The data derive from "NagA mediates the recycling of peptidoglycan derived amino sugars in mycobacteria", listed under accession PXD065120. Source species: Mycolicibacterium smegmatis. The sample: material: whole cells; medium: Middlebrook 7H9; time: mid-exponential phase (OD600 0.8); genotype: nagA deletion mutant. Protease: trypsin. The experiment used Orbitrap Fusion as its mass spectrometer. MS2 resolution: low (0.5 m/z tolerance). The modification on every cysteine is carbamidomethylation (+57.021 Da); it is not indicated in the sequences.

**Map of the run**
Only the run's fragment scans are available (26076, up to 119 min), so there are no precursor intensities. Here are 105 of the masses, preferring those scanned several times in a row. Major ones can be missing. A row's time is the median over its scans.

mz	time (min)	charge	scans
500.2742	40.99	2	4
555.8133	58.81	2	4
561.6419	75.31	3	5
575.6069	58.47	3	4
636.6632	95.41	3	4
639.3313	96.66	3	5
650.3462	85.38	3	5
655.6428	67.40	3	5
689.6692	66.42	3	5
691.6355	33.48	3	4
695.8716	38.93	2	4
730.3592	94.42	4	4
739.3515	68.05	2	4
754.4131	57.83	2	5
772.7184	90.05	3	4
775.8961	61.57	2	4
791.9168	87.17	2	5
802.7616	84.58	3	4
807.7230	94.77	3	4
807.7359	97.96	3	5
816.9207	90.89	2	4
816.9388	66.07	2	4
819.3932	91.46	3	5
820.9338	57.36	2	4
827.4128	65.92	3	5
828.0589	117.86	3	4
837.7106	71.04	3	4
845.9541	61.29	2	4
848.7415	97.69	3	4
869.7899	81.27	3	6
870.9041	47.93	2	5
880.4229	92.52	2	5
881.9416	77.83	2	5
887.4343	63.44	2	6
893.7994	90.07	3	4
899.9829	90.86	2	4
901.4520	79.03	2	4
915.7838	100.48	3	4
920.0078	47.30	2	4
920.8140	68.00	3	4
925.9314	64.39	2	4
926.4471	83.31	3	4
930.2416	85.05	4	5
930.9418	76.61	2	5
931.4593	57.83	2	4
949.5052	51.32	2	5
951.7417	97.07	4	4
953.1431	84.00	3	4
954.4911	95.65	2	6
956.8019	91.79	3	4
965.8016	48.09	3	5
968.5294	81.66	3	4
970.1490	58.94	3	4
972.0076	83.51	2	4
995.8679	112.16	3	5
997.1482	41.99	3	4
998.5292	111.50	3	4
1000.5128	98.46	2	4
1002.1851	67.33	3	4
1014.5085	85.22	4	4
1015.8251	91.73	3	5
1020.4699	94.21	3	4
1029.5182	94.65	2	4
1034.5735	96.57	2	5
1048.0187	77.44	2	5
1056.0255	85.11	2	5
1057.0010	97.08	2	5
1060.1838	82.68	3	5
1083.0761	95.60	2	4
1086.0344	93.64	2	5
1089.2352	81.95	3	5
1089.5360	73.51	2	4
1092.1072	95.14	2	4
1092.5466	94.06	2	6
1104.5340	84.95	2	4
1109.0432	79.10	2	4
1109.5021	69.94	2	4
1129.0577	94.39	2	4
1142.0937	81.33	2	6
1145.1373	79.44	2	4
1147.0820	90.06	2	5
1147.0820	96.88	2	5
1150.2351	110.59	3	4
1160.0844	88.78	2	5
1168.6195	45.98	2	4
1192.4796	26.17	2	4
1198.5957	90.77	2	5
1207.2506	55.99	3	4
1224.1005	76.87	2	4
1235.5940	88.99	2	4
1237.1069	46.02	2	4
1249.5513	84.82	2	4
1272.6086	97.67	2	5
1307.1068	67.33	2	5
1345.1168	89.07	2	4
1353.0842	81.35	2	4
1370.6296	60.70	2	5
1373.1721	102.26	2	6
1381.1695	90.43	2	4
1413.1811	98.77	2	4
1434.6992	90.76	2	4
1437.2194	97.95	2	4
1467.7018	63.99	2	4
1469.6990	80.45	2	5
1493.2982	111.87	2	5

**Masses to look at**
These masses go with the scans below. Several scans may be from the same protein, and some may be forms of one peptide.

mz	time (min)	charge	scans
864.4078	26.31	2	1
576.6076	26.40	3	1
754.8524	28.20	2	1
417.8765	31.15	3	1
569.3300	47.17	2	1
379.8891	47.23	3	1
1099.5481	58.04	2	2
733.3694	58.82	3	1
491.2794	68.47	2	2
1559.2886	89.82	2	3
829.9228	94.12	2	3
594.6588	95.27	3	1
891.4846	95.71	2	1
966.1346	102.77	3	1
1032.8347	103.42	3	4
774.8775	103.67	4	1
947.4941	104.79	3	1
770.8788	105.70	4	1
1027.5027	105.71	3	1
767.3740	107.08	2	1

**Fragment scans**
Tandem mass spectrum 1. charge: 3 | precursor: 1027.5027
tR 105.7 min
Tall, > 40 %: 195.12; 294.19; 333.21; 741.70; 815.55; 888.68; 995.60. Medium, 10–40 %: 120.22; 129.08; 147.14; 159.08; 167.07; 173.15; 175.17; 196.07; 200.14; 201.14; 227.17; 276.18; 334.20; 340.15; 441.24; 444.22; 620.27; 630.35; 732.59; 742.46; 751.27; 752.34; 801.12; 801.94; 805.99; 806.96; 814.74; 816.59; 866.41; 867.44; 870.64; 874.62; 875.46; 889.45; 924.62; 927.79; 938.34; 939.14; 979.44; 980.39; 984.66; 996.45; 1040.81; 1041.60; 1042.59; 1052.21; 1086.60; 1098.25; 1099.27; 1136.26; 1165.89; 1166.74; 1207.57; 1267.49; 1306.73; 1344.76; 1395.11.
Candidate peptides:
* HGVFTDRPGALTNDFFVNLLDMGTEWK	0.99
Annotated peaks: 120.22 is immonium F, 129.08 is y1-H2O, 147.14 is y1, 159.08 is immonium W, 167.07 is a2 or y2^2, 195.12 is b2, 276.18 is b3-H2O, 294.19 is b3, 333.21 is y2, 441.24 is b4, 444.22 is y3-H2O, 620.27 is y5, 732.59 is b14-H2O^2, 741.70 is b14^2, 751.27 is y6, 805.99 is b15-H2O^2, 814.74 is b15^2, 866.41 is y7, 867.44 is y7 isotope, 888.68 is b16^2, 938.34 is b17^2, 979.44 is y8, 1099.27 is b20-H2O^2, 1165.89 is b21^2

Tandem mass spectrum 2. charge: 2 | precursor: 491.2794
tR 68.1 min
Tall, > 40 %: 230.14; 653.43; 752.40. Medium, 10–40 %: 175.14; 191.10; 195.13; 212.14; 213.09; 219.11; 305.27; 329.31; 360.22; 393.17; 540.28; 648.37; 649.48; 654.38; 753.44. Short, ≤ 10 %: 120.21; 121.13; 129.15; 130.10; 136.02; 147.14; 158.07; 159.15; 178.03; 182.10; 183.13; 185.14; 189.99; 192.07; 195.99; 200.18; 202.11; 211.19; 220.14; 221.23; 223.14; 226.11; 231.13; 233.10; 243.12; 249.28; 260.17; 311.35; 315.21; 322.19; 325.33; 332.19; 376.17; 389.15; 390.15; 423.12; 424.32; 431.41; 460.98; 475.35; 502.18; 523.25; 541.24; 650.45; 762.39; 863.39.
Candidate peptides:
* TQVLFAFR	0.99
Annotated peaks: 120.21 is immonium F, 158.07 is y1-NH3, 175.14 is y1, 202.11 is a2, 212.14 is b2-H2O, 213.09 is b2-NH3, 230.14 is b2, 322.19 is y2, 329.31 is b3, 376.17 is y3-NH3, 393.17 is y3, 424.32 is b4-H2O, 523.25 is y4-NH3, 540.28 is y4, 541.24 is y4 isotope, 653.43 is y5, 654.38 is y5 isotope, 752.40 is y6, 753.44 is y6 isotope, 863.39 is y7-NH3

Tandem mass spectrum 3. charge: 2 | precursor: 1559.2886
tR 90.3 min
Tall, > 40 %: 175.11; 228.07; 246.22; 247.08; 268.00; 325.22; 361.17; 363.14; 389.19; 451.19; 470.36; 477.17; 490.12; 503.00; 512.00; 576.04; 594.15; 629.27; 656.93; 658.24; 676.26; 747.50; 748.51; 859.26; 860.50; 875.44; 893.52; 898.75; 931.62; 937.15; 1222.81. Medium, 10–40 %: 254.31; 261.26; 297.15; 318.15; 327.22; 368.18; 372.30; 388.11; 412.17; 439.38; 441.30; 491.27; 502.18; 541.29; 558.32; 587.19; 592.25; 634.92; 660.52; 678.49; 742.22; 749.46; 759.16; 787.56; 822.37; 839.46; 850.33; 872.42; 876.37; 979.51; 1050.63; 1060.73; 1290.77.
Candidate peptides:
* VFAGSSTATAPVTNPATGAVTGEVALASVEDAR	0.90
Annotated peaks: 175.11 is y1, 228.07 is y2-H2O, 246.22 is y2, 318.15 is b3, 361.17 is y3, 490.12 is y4, 491.27 is y4 isotope, 676.26 is y6, 747.50 is y7, 822.37 is b9, 850.33 is y18-H2O^2 or y18-NH3^2, 859.26 is y18^2, 875.44 is b10-H2O, 876.37 is b10-H2O isotope, 893.52 is b10, 931.62 is y9

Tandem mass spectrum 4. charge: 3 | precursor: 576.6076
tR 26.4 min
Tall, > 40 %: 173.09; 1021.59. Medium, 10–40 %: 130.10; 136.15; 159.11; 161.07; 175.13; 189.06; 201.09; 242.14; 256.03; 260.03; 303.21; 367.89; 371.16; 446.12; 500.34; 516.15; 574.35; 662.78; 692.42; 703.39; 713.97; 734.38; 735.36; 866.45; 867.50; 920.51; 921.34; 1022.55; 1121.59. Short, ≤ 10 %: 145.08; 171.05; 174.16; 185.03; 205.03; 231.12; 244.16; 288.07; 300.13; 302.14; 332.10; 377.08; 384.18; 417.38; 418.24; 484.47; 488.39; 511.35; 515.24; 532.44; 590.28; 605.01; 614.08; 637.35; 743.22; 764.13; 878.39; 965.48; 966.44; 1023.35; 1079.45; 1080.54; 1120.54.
Candidate peptides:
* TSETTENVYEGVDRK	0.99
Annotated peaks: 130.10 is y1-NH3, 136.15 is immonium Y, 161.07 is a2, 171.05 is b2-H2O, 189.06 is b2, 300.13 is b3-H2O, 303.21 is y2, 500.34 is y4-NH3, 574.35 is y5, 605.01 is y10^2, 703.39 is y6, 866.45 is y7, 965.48 is y8, 1079.45 is y9

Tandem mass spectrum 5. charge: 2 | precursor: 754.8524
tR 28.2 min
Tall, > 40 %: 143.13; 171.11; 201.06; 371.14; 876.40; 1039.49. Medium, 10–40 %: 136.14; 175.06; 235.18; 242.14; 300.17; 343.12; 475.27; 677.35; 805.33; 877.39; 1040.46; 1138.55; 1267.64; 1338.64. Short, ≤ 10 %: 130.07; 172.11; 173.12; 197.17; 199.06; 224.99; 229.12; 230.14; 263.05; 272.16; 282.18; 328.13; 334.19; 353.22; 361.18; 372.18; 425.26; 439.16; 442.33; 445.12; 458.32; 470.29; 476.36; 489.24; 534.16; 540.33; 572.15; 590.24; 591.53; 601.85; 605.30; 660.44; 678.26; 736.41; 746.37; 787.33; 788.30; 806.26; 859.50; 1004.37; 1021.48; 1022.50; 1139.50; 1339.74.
Candidate peptides:
* AVAEVYAQSDNGER	0.99
Annotated peaks: 136.14 is immonium Y, 143.13 is a2, 171.11 is b2, 175.06 is y1, 242.14 is b3, 343.12 is y3-H2O or a4, 353.22 is b4-H2O, 361.18 is y3, 371.14 is b4, 372.18 is b4 isotope, 442.33 is a5, 470.29 is b5, 475.27 is y4, 476.36 is y4 isotope, 590.24 is y5, 605.30 is a6, 677.35 is y6, 678.26 is y6 isotope, 787.33 is y7-H2O, 788.30 is y7-NH3, 805.33 is y7, 806.26 is y7 isotope, 876.40 is y8, 877.39 is y8 isotope, 1021.48 is y9-H2O, 1022.50 is y9-NH3, 1039.49 is y9, 1040.46 is y9 isotope, 1138.55 is y10, 1139.50 is y10 isotope, 1267.64 is y11, 1338.64 is y12, 1339.74 is y12 isotope

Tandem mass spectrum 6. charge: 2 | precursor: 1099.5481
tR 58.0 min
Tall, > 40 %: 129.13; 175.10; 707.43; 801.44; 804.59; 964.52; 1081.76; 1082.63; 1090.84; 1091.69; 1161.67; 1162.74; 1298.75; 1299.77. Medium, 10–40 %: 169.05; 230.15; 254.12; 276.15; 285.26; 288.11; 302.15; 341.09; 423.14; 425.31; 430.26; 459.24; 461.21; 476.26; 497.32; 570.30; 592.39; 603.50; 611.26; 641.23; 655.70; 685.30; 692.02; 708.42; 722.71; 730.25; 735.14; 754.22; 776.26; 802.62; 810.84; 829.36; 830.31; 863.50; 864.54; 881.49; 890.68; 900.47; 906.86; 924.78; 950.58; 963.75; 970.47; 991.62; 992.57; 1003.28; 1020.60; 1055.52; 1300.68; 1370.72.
Candidate peptides:
* ASLFGDTHAHGIQGVHFFTR	0.99
Annotated peaks: 175.10 is y1, 254.12 is b3-H2O, 276.15 is y2, 423.14 is y3, 476.26 is b5, 570.30 is y4, 707.43 is y5, 708.42 is y5 isotope, 754.22 is y13^2, 801.44 is a8, 804.59 is y14^2, 829.36 is b8, 863.50 is y7, 890.68 is y16^2, 900.47 is b9, 991.62 is y8, 1020.60 is y18^2, 1090.84 is p-H2O^2, 1161.67 is y10, 1162.74 is y10 isotope, 1298.75 is y11, 1299.77 is y11 isotope

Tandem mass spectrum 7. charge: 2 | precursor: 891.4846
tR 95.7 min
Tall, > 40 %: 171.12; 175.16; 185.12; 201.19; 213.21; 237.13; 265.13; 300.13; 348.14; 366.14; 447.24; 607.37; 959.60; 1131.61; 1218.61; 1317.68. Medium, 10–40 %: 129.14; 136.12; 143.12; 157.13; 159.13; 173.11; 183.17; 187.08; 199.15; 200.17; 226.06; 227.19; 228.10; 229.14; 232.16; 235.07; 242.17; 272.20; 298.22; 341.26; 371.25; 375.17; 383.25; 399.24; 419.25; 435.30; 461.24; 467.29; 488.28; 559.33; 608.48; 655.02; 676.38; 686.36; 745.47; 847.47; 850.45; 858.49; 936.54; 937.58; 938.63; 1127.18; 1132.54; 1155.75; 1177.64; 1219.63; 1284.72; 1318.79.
Candidate peptides:
* GLEVVEFACGIPHLLK	0.90
Annotated peaks: 129.14 is y1-H2O, 143.12 is a2, 171.12 is b2, 242.17 is y2-H2O, 272.20 is a3, 300.13 is b3, 371.25 is a4, 399.24 is b4, 607.37 is y5, 608.48 is y5 isotope, 937.58 is y8, 938.63 is y8 isotope, 1155.75 is y10, 1284.72 is y11

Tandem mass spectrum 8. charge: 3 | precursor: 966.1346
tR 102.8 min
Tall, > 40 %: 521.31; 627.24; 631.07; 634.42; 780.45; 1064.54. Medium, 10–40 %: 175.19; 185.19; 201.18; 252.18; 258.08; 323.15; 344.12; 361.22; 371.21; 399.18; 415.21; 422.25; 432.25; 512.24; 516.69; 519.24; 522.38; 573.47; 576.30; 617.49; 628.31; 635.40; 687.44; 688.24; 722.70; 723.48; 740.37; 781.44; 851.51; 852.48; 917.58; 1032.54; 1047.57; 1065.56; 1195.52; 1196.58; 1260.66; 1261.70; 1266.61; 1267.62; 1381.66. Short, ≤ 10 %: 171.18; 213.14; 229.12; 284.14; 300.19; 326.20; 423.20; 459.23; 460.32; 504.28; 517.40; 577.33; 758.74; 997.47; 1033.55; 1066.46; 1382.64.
Candidate peptides:
* NHAVVLPDADLDLAADAMVNAGFGSAGER	0.99
Annotated peaks: 175.19 is y1, 252.18 is b2, 323.15 is b3, 361.22 is y3, 415.21 is y4-NH3, 422.25 is b4, 423.20 is b4 isotope, 432.25 is y4, 459.23 is b9^2, 504.28 is b5-NH3, 519.24 is y5, 521.31 is b5, 522.38 is b5 isotope, 573.47 is b11^2, 576.30 is y6, 577.33 is y6 isotope, 631.07 is b12^2, 634.42 is b6, 635.40 is b6 isotope, 687.44 is b13^2, 758.74 is b15^2, 780.45 is y8, 781.44 is y8 isotope, 851.51 is y9 or b17^2, 1032.54 is b10, 1033.55 is b10 isotope, 1064.54 is y11, 1065.56 is y11 isotope, 1195.52 is y12, 1196.58 is y12 isotope, 1260.66 is b12, 1261.70 is b12 isotope, 1266.61 is y13, 1381.66 is y14, 1382.64 is y14 isotope

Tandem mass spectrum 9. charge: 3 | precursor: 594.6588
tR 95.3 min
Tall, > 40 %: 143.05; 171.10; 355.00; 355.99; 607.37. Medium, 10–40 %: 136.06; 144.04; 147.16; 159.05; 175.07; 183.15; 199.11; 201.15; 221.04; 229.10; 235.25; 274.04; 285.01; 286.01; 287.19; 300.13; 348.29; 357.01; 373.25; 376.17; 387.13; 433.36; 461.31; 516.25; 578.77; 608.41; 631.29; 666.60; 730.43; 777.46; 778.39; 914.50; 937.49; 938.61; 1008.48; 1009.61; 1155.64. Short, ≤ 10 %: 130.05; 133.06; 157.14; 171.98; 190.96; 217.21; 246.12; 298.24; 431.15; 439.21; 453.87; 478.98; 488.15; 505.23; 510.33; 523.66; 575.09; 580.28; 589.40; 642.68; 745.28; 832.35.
Same neutral mass as scan 7, at another charge and at about the same time. The peaks in common include that scan's b2, b3, y5, y8 and y10.
Candidate peptides:
* GLEVVEFACGIPHLLK	0.99
Annotated peaks: 130.05 is y1-NH3, 143.05 is a2, 147.16 is y1, 171.10 is b2, 300.13 is b3, 373.25 is y3, 505.23 is y9^2, 510.33 is y4, 578.77 is y10^2, 589.40 is y5-H2O, 607.37 is y5, 608.41 is y5 isotope, 642.68 is y11^2, 777.46 is y7, 778.39 is y7 isotope, 937.49 is y8, 938.61 is y8 isotope, 1008.48 is y9, 1155.64 is y10

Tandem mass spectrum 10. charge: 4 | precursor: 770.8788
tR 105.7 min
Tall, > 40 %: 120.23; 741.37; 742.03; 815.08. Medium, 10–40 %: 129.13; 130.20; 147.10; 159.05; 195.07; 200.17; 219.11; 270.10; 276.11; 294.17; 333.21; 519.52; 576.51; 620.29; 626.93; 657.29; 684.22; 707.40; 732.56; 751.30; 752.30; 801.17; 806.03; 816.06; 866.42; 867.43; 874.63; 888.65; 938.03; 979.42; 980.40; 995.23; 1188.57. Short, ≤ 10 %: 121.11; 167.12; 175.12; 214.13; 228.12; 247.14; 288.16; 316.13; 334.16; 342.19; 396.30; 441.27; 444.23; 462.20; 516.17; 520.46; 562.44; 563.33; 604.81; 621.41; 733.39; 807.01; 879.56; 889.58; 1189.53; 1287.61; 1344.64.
Same neutral mass as scan 1, at another charge and at about the same time. The peaks in common include that scan's b16^2, b17^2, y1, y2, y5, y6, y7 and y8.
Candidate peptides:
* HGVFTDRPGALTNDFFVNLLDMGTEWK	0.99
Annotated peaks: 120.23 is immonium F, 129.13 is y1-H2O, 147.10 is y1, 159.05 is immonium W, 195.07 is b2, 276.11 is b3-H2O, 294.17 is b3, 316.13 is y2-NH3, 333.21 is y2, 441.27 is b4, 444.23 is y3-H2O, 462.20 is y3, 563.33 is y4, 576.51 is b11^2, 620.29 is y5, 621.41 is y5 isotope, 626.93 is b12^2, 657.29 is b6, 684.22 is b13^2, 732.56 is b14-H2O^2, 741.37 is b14^2, 751.30 is y6, 806.03 is b15-H2O^2, 815.08 is b15^2, 866.42 is y7, 867.43 is y7 isotope, 879.56 is b16-H2O^2, 888.65 is b16^2, 938.03 is b17^2, 979.42 is y8, 980.40 is y8 isotope, 995.23 is b18^2, 1188.57 is y10-H2O, 1287.61 is y11-H2O

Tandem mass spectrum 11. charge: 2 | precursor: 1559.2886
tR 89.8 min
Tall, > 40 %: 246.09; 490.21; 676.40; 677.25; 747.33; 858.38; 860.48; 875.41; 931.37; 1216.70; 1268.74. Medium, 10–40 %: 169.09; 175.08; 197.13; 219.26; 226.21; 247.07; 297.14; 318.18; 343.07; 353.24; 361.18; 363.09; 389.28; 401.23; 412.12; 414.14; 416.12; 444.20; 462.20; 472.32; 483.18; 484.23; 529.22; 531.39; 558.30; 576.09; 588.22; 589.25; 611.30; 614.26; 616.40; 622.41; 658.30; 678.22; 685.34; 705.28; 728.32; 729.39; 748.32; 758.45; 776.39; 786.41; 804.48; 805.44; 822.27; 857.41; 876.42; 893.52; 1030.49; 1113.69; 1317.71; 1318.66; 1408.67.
The same precursor as scan 3 and at about the same time. The peaks in common include scan 3's b10, y1, y2, y3, y4, y6, y7 and y9.
Candidate peptides:
* VFAGSSTATAPVTNPATGAVTGEVALASVEDAR	0.99
Annotated peaks: 175.08 is y1, 219.26 is a2, 246.09 is y2, 318.18 is b3, 343.07 is y3-H2O, 361.18 is y3, 444.20 is b5-H2O, 462.20 is b5, 490.21 is y4, 531.39 is b6-H2O, 589.25 is y5, 622.41 is a7, 658.30 is y6-H2O, 676.40 is y6, 729.39 is y7-H2O, 747.33 is y7, 748.32 is y7 isotope, 804.48 is b9-H2O, 805.44 is b9-H2O isotope, 822.27 is b9, 860.48 is y8, 875.41 is b10-H2O, 876.42 is b10-H2O isotope, 893.52 is b10, 931.37 is y9, 1030.49 is y10, 1216.70 is y12, 1317.71 is y13, 1318.66 is y13 isotope

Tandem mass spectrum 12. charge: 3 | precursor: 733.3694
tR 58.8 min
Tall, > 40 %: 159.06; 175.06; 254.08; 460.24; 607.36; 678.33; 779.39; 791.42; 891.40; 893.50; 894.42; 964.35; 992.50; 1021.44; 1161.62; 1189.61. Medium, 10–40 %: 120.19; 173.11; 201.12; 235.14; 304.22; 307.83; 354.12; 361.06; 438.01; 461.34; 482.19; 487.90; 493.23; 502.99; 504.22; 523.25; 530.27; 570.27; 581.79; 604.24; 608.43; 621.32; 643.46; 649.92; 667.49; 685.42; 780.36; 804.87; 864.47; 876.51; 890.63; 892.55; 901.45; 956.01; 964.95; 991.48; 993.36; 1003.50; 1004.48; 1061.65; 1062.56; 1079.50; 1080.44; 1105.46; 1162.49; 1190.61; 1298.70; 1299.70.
The same neutral mass as scan 6, in a different charge state. Recurring here: scan 6's y1, y4, y8, y10, y11, y14^2 and y16^2.
Candidate peptides:
* ASLFGDTHAHGIQGVHFFTR	0.99
Annotated peaks: 120.19 is immonium F, 159.06 is b2, 175.06 is y1, 254.08 is b3-H2O, 354.12 is y5^2, 502.99 is y13^3, 570.27 is y4, 581.79 is y10^2, 604.24 is b12^2, 649.92 is y11^2, 685.42 is y12^2, 804.87 is y14^2, 890.63 is y16^2, 964.35 is y17^2, 991.48 is y8, 1003.50 is b19-H2O^2, 1161.62 is y10, 1162.49 is y10 isotope, 1298.70 is y11

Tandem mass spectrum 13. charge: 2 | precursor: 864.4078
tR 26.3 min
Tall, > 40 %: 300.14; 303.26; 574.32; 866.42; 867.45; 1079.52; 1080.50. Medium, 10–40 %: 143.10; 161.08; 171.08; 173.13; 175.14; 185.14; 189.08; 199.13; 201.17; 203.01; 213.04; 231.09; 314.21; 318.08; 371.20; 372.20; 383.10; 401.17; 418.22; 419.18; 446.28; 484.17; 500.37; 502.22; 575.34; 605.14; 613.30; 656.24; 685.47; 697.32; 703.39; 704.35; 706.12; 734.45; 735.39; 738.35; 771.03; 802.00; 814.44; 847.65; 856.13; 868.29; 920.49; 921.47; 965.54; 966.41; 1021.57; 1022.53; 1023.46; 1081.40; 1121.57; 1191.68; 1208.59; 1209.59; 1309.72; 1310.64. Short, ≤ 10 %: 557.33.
Same neutral mass as scan 4, in a different charge state and at about the same time. Shared peaks include scan 4's b2, y2, y5, y6, y7, y8 and y9.
Candidate peptides:
* TSETTENVYEGVDRK	0.99
Annotated peaks: 161.08 is a2, 171.08 is b2-H2O, 189.08 is b2, 300.14 is b3-H2O, 303.26 is y2, 318.08 is b3, 401.17 is b4-H2O or y3-NH3, 418.22 is y3, 419.18 is b4, 502.22 is b5-H2O, 557.33 is y5-NH3, 574.32 is y5, 575.34 is y5 isotope, 703.39 is y6, 704.35 is y6 isotope, 706.12 is y12^2, 866.42 is y7, 867.45 is y7 isotope, 965.54 is y8, 966.41 is y8 isotope, 1079.52 is y9, 1080.50 is y9 isotope, 1208.59 is y10, 1209.59 is y10 isotope, 1309.72 is y11

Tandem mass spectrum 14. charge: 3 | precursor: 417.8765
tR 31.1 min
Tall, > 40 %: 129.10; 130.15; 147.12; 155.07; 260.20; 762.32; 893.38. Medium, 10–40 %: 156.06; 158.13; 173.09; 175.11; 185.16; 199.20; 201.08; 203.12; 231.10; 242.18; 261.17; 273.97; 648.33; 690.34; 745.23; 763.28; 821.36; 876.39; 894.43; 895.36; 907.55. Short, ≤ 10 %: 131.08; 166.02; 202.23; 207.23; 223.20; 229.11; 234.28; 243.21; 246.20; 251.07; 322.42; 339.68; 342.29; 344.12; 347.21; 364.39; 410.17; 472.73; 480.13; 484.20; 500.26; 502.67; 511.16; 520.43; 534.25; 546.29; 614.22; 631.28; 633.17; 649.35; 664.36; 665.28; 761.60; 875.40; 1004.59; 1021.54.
Candidate peptides:
* VMNNDRFDLK	0.99
Annotated peaks: 129.10 is y1-H2O, 147.12 is y1, 203.12 is a2, 231.10 is b2, 242.18 is y2-H2O, 260.20 is y2, 339.68 is y5^2, 511.16 is y8^2, 907.55 is y7, 1021.54 is y8

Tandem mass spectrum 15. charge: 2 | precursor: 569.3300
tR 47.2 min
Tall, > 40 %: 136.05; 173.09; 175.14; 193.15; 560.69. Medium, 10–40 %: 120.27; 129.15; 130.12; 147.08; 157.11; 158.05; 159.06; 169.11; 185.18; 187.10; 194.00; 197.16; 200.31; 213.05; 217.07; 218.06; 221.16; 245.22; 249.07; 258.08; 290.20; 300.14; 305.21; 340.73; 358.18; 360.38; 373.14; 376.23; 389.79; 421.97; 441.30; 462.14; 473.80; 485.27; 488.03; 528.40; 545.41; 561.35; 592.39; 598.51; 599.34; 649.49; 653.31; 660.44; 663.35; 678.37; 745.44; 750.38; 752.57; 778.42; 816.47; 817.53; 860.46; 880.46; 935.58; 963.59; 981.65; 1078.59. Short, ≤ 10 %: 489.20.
Compared with scan 2, this peptide measures about 156.10 Da heavier. Recurring here: scan 2's y1, y5 and y6. Moved by the same mass: scan 2's b3 to 485.27 (b4 here).
Candidate peptides:
* RTQVLFAFR	0.99
Annotated peaks: 120.27 is immonium F, 129.15 is a1, 157.11 is y1-H2O, 158.05 is y1-NH3, 175.14 is y1, 258.08 is b2, 305.21 is y2-NH3, 358.18 is a3, 376.23 is y3-NH3, 485.27 is b4, 560.69 is p-H2O^2, 598.51 is b5, 653.31 is y5, 745.44 is b6, 752.57 is y6, 816.47 is b7, 817.53 is b7 isotope, 880.46 is y7, 963.59 is b8, 981.65 is y8

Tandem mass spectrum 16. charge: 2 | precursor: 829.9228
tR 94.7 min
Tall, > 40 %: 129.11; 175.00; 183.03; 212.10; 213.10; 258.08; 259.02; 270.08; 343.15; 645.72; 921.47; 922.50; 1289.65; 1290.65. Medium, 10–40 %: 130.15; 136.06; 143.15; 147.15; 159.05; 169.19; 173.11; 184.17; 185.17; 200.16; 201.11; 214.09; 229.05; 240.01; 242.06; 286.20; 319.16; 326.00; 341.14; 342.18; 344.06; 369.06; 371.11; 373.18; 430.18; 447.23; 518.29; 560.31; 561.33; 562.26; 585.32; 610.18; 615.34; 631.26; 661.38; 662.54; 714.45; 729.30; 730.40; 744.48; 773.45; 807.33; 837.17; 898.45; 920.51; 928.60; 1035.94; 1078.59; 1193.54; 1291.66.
Candidate peptides:
* EAGLPDGVFNVLQGDK	0.99
Annotated peaks: 129.11 is y1-H2O, 147.15 is y1, 173.11 is a2, 183.03 is b2-H2O, 201.11 is b2, 240.01 is b3-H2O, 258.08 is b3, 319.16 is y3, 343.15 is a4, 371.11 is b4, 447.23 is y4, 560.31 is y5, 773.45 is y7, 920.51 is y8

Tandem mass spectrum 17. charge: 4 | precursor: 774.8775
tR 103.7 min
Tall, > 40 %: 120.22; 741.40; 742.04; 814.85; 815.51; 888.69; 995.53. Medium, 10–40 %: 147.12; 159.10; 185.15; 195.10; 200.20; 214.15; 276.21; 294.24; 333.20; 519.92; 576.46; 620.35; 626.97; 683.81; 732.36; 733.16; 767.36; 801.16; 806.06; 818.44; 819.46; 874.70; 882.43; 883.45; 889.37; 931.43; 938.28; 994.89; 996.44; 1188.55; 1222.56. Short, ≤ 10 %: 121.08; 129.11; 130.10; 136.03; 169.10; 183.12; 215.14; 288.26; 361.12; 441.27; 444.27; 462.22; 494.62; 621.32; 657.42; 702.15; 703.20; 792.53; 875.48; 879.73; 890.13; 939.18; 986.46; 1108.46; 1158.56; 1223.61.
Against scan 1, the neutral mass is about 15.99 Da heavier. The peaks in common include scan 1's b4, b14^2, b15^2, b16^2, b17^2, y1, y2 and y5. Moved by the same mass: scan 1's y6 to 767.36, y7 to 882.43, y8 to 995.53.
Candidate peptides:
* HGVFTDRPGALTNDFFVNLLDM(ox)GTEWK	0.99
Annotated peaks: 120.22 is immonium F, 129.11 is y1-H2O, 147.12 is y1, 159.10 is immonium W, 195.10 is b2, 276.21 is b3-H2O, 294.24 is b3, 333.20 is y2, 441.27 is b4, 444.27 is y3-H2O, 462.22 is y3, 494.62 is b14^3, 519.92 is b10^2, 576.46 is b11^2, 620.35 is y5, 626.97 is b12^2, 657.42 is b6, 683.81 is b13^2, 732.36 is b14-H2O^2, 741.40 is b14^2, 767.36 is y6, 806.06 is b15-H2O^2, 814.85 is b15^2, 882.43 is y7, 883.45 is y7 isotope, 888.69 is b16^2, 938.28 is b17^2, 994.89 is b18^2, 995.53 is y8, 996.44 is y8 isotope, 1108.46 is y9, 1222.56 is y10, 1223.61 is y10 isotope

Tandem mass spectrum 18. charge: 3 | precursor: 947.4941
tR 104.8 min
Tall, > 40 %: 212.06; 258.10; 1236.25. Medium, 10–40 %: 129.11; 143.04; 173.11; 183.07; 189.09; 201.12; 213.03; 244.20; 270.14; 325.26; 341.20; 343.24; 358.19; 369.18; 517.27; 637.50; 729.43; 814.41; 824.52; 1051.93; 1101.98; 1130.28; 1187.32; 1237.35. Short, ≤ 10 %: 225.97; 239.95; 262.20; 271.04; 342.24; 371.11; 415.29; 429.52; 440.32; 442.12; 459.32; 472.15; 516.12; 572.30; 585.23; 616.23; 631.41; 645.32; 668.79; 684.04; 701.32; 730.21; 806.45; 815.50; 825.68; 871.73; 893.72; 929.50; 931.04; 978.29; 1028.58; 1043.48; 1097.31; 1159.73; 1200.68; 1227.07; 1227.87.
Relative to scan 16, this peptide measures about 1181.63 Da heavier. Recurring here: scan 16's b2, b3 and b4.
Candidate peptides:
* EAGLPDGVFNVLQGDKTAVDELLTNPK	0.99
Annotated peaks: 129.11 is y1-H2O, 173.11 is a2, 183.07 is b2-H2O, 201.12 is b2, 244.20 is y2, 258.10 is b3, 341.20 is y3-NH3, 343.24 is y6^2, 358.19 is y3, 371.11 is b4, 440.32 is a5, 442.12 is y4-NH3, 459.32 is y4, 572.30 is y5, 814.41 is y7, 815.50 is y7 isotope, 871.73 is y16^2 or b17^2, 929.50 is y8, 978.29 is y18^2, 1028.58 is y9, 1051.93 is y19^2, 1187.32 is y22^2, 1200.68 is y11

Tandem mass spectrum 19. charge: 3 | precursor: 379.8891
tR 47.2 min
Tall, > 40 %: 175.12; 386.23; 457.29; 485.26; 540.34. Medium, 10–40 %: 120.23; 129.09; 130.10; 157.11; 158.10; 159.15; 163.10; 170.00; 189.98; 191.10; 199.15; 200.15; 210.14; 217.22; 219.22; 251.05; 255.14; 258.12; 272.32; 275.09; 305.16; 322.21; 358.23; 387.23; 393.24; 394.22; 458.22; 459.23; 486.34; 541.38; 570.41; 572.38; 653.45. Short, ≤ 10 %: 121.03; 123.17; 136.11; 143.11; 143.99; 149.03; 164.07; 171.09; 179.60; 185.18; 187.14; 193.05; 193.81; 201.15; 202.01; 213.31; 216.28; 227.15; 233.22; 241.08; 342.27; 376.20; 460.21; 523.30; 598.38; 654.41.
The same neutral mass as scan 15, in a different charge state and at about the same time. The peaks in common include scan 15's b2, b4, b5, y1 and y5.
Candidate peptides:
* RTQVLFAFR	0.99
Annotated peaks: 120.23 is immonium F, 129.09 is a1, 157.11 is y1-H2O, 158.10 is y1-NH3, 175.12 is y1, 241.08 is b2-NH3, 258.12 is b2, 305.16 is y2-NH3, 322.21 is y2, 358.23 is a3, 376.20 is y3-NH3, 386.23 is b3, 387.23 is b3 isotope, 393.24 is y3, 394.22 is y3 isotope, 485.26 is b4, 486.34 is b4 isotope, 523.30 is y4-NH3, 540.34 is y4, 541.38 is y4 isotope, 598.38 is b5, 653.45 is y5, 654.41 is y5 isotope

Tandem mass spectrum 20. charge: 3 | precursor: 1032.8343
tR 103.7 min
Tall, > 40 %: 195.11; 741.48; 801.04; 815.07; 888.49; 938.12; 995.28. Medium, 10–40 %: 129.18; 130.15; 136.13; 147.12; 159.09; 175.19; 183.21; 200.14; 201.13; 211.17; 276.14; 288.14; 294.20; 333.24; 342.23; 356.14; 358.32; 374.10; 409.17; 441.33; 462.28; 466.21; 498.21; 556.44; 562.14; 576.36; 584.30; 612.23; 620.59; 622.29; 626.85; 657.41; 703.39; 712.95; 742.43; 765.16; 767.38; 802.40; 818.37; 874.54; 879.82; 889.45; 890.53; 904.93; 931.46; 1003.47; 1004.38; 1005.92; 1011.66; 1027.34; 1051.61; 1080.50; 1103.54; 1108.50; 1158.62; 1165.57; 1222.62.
Same neutral mass as scan 17, in a different charge state and at about the same time. Recurring here: scan 17's b17^2, b18^2, y1, y2, y3, y6, y9 and y10.
Candidate peptides:
* HGVFTDRPGALTNDFFVNLLDM(ox)GTEWK	0.99
Annotated peaks: 130.15 is y1-NH3, 147.12 is y1, 159.09 is immonium W, 195.11 is b2, 276.14 is b3-H2O, 294.20 is b3, 333.24 is y2, 441.33 is b4, 462.28 is y3, 498.21 is y8^2, 576.36 is b11^2, 626.85 is b12^2, 657.41 is b6, 741.48 is b14^2, 767.38 is y6, 815.07 is b15^2, 888.49 is b16^2, 938.12 is b17^2, 995.28 is b18^2, 1051.61 is b19^2, 1108.50 is y9, 1165.57 is b21^2, 1222.62 is y10

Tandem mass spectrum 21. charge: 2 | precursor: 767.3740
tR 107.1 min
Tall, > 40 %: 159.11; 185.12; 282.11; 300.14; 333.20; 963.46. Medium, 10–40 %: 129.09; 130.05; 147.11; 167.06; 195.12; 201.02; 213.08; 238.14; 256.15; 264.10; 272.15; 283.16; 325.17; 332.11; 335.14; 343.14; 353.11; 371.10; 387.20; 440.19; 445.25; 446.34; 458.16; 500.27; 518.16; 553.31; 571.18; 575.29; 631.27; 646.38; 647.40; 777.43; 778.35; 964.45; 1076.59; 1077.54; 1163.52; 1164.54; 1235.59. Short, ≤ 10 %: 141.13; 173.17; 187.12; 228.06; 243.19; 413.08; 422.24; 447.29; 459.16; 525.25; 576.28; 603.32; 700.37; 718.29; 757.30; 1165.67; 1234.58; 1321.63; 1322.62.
Candidate peptides:
* DPSASLWMAELWK	0.99
Annotated peaks: 129.09 is y1-H2O, 130.05 is y1-NH3, 147.11 is y1, 159.11 is immonium W, 185.12 is a2, 195.12 is b2-H2O, 213.08 is b2, 272.15 is a3, 282.11 is b3-H2O, 300.14 is b3, 333.20 is y2, 343.14 is a4, 353.11 is b4-H2O, 371.10 is b4, 440.19 is b5-H2O, 446.34 is y3, 447.29 is y3 isotope, 458.16 is b5, 459.16 is b5 isotope, 553.31 is b6-H2O, 571.18 is b6, 575.29 is y4, 576.28 is y4 isotope, 646.38 is y5, 647.40 is y5 isotope, 757.30 is b7, 777.43 is y6, 778.35 is y6 isotope, 963.46 is y7, 1076.59 is y8, 1077.54 is y8 isotope, 1163.52 is y9, 1234.58 is y10, 1321.63 is y11

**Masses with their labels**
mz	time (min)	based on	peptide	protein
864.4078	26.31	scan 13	TSETTENVYEGVDRK	katG2
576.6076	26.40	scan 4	TSETTENVYEGVDRK	katG2
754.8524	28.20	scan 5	AVAEVYAQSDNGER	katG2
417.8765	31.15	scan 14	VMNNDRFDLK	katG2
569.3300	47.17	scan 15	RTQVLFAFR	methylmalonate-semialdehyde dehydrogenase (CoA acylating) (I7FBH2)
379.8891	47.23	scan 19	RTQVLFAFR	methylmalonate-semialdehyde dehydrogenase (CoA acylating) (I7FBH2)
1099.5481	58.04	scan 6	ASLFGDTHAHGIQGVHFFTR	methylmalonate-semialdehyde dehydrogenase (CoA acylating) (I7FBH2)
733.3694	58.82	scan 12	ASLFGDTHAHGIQGVHFFTR	methylmalonate-semialdehyde dehydrogenase (CoA acylating) (I7FBH2)
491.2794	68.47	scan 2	TQVLFAFR	methylmalonate-semialdehyde dehydrogenase (CoA acylating) (I7FBH2)
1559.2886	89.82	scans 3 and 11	VFAGSSTATAPVTNPATGAVTGEVALASVEDAR	methylmalonate-semialdehyde dehydrogenase (CoA acylating) (I7FBH2)
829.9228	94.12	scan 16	EAGLPDGVFNVLQGDK	methylmalonate-semialdehyde dehydrogenase (CoA acylating) (I7FBH2)
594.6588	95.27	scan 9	GLEVVEFACGIPHLLK	methylmalonate-semialdehyde dehydrogenase (CoA acylating) (I7FBH2)
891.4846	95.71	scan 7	GLEVVEFACGIPHLLK	methylmalonate-semialdehyde dehydrogenase (CoA acylating) (I7FBH2)
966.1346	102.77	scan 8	NHAVVLPDADLDLAADAMVNAGFGSAGER	methylmalonate-semialdehyde dehydrogenase (CoA acylating) (I7FBH2)
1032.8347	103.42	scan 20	HGVFTDRPGALTNDFFVNLLDM(ox)GTEWK	katG2
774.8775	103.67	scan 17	HGVFTDRPGALTNDFFVNLLDM(ox)GTEWK	katG2
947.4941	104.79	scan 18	EAGLPDGVFNVLQGDKTAVDELLTNPK	methylmalonate-semialdehyde dehydrogenase (CoA acylating) (I7FBH2)
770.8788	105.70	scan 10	HGVFTDRPGALTNDFFVNLLDMGTEWK	katG2
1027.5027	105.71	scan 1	HGVFTDRPGALTNDFFVNLLDMGTEWK	katG2
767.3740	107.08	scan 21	DPSASLWMAELWK	methylmalonate-semialdehyde dehydrogenase (CoA acylating) (I7FBH2)

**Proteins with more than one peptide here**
- Scans 1, 4, 5, 10, 13, 14, 17 and 20: 4 peptides of Catalase-peroxidase 2 (katG2, A0QXX7). These scans cover residues 650-691, 714-727 and 739-748 of its 748 residues.
- Scans 2, 3, 6, 7, 8, 9, 11, 12, 15, 16, 18, 19 and 21: 9 peptides of methylmalonate-semialdehyde dehydrogenase (CoA acylating) (MSMEI_2387, I7FBH2). These scans cover residues 13-45, 66-74, 106-121, 179-218, 253-281 and 454-473 of its 497 residues.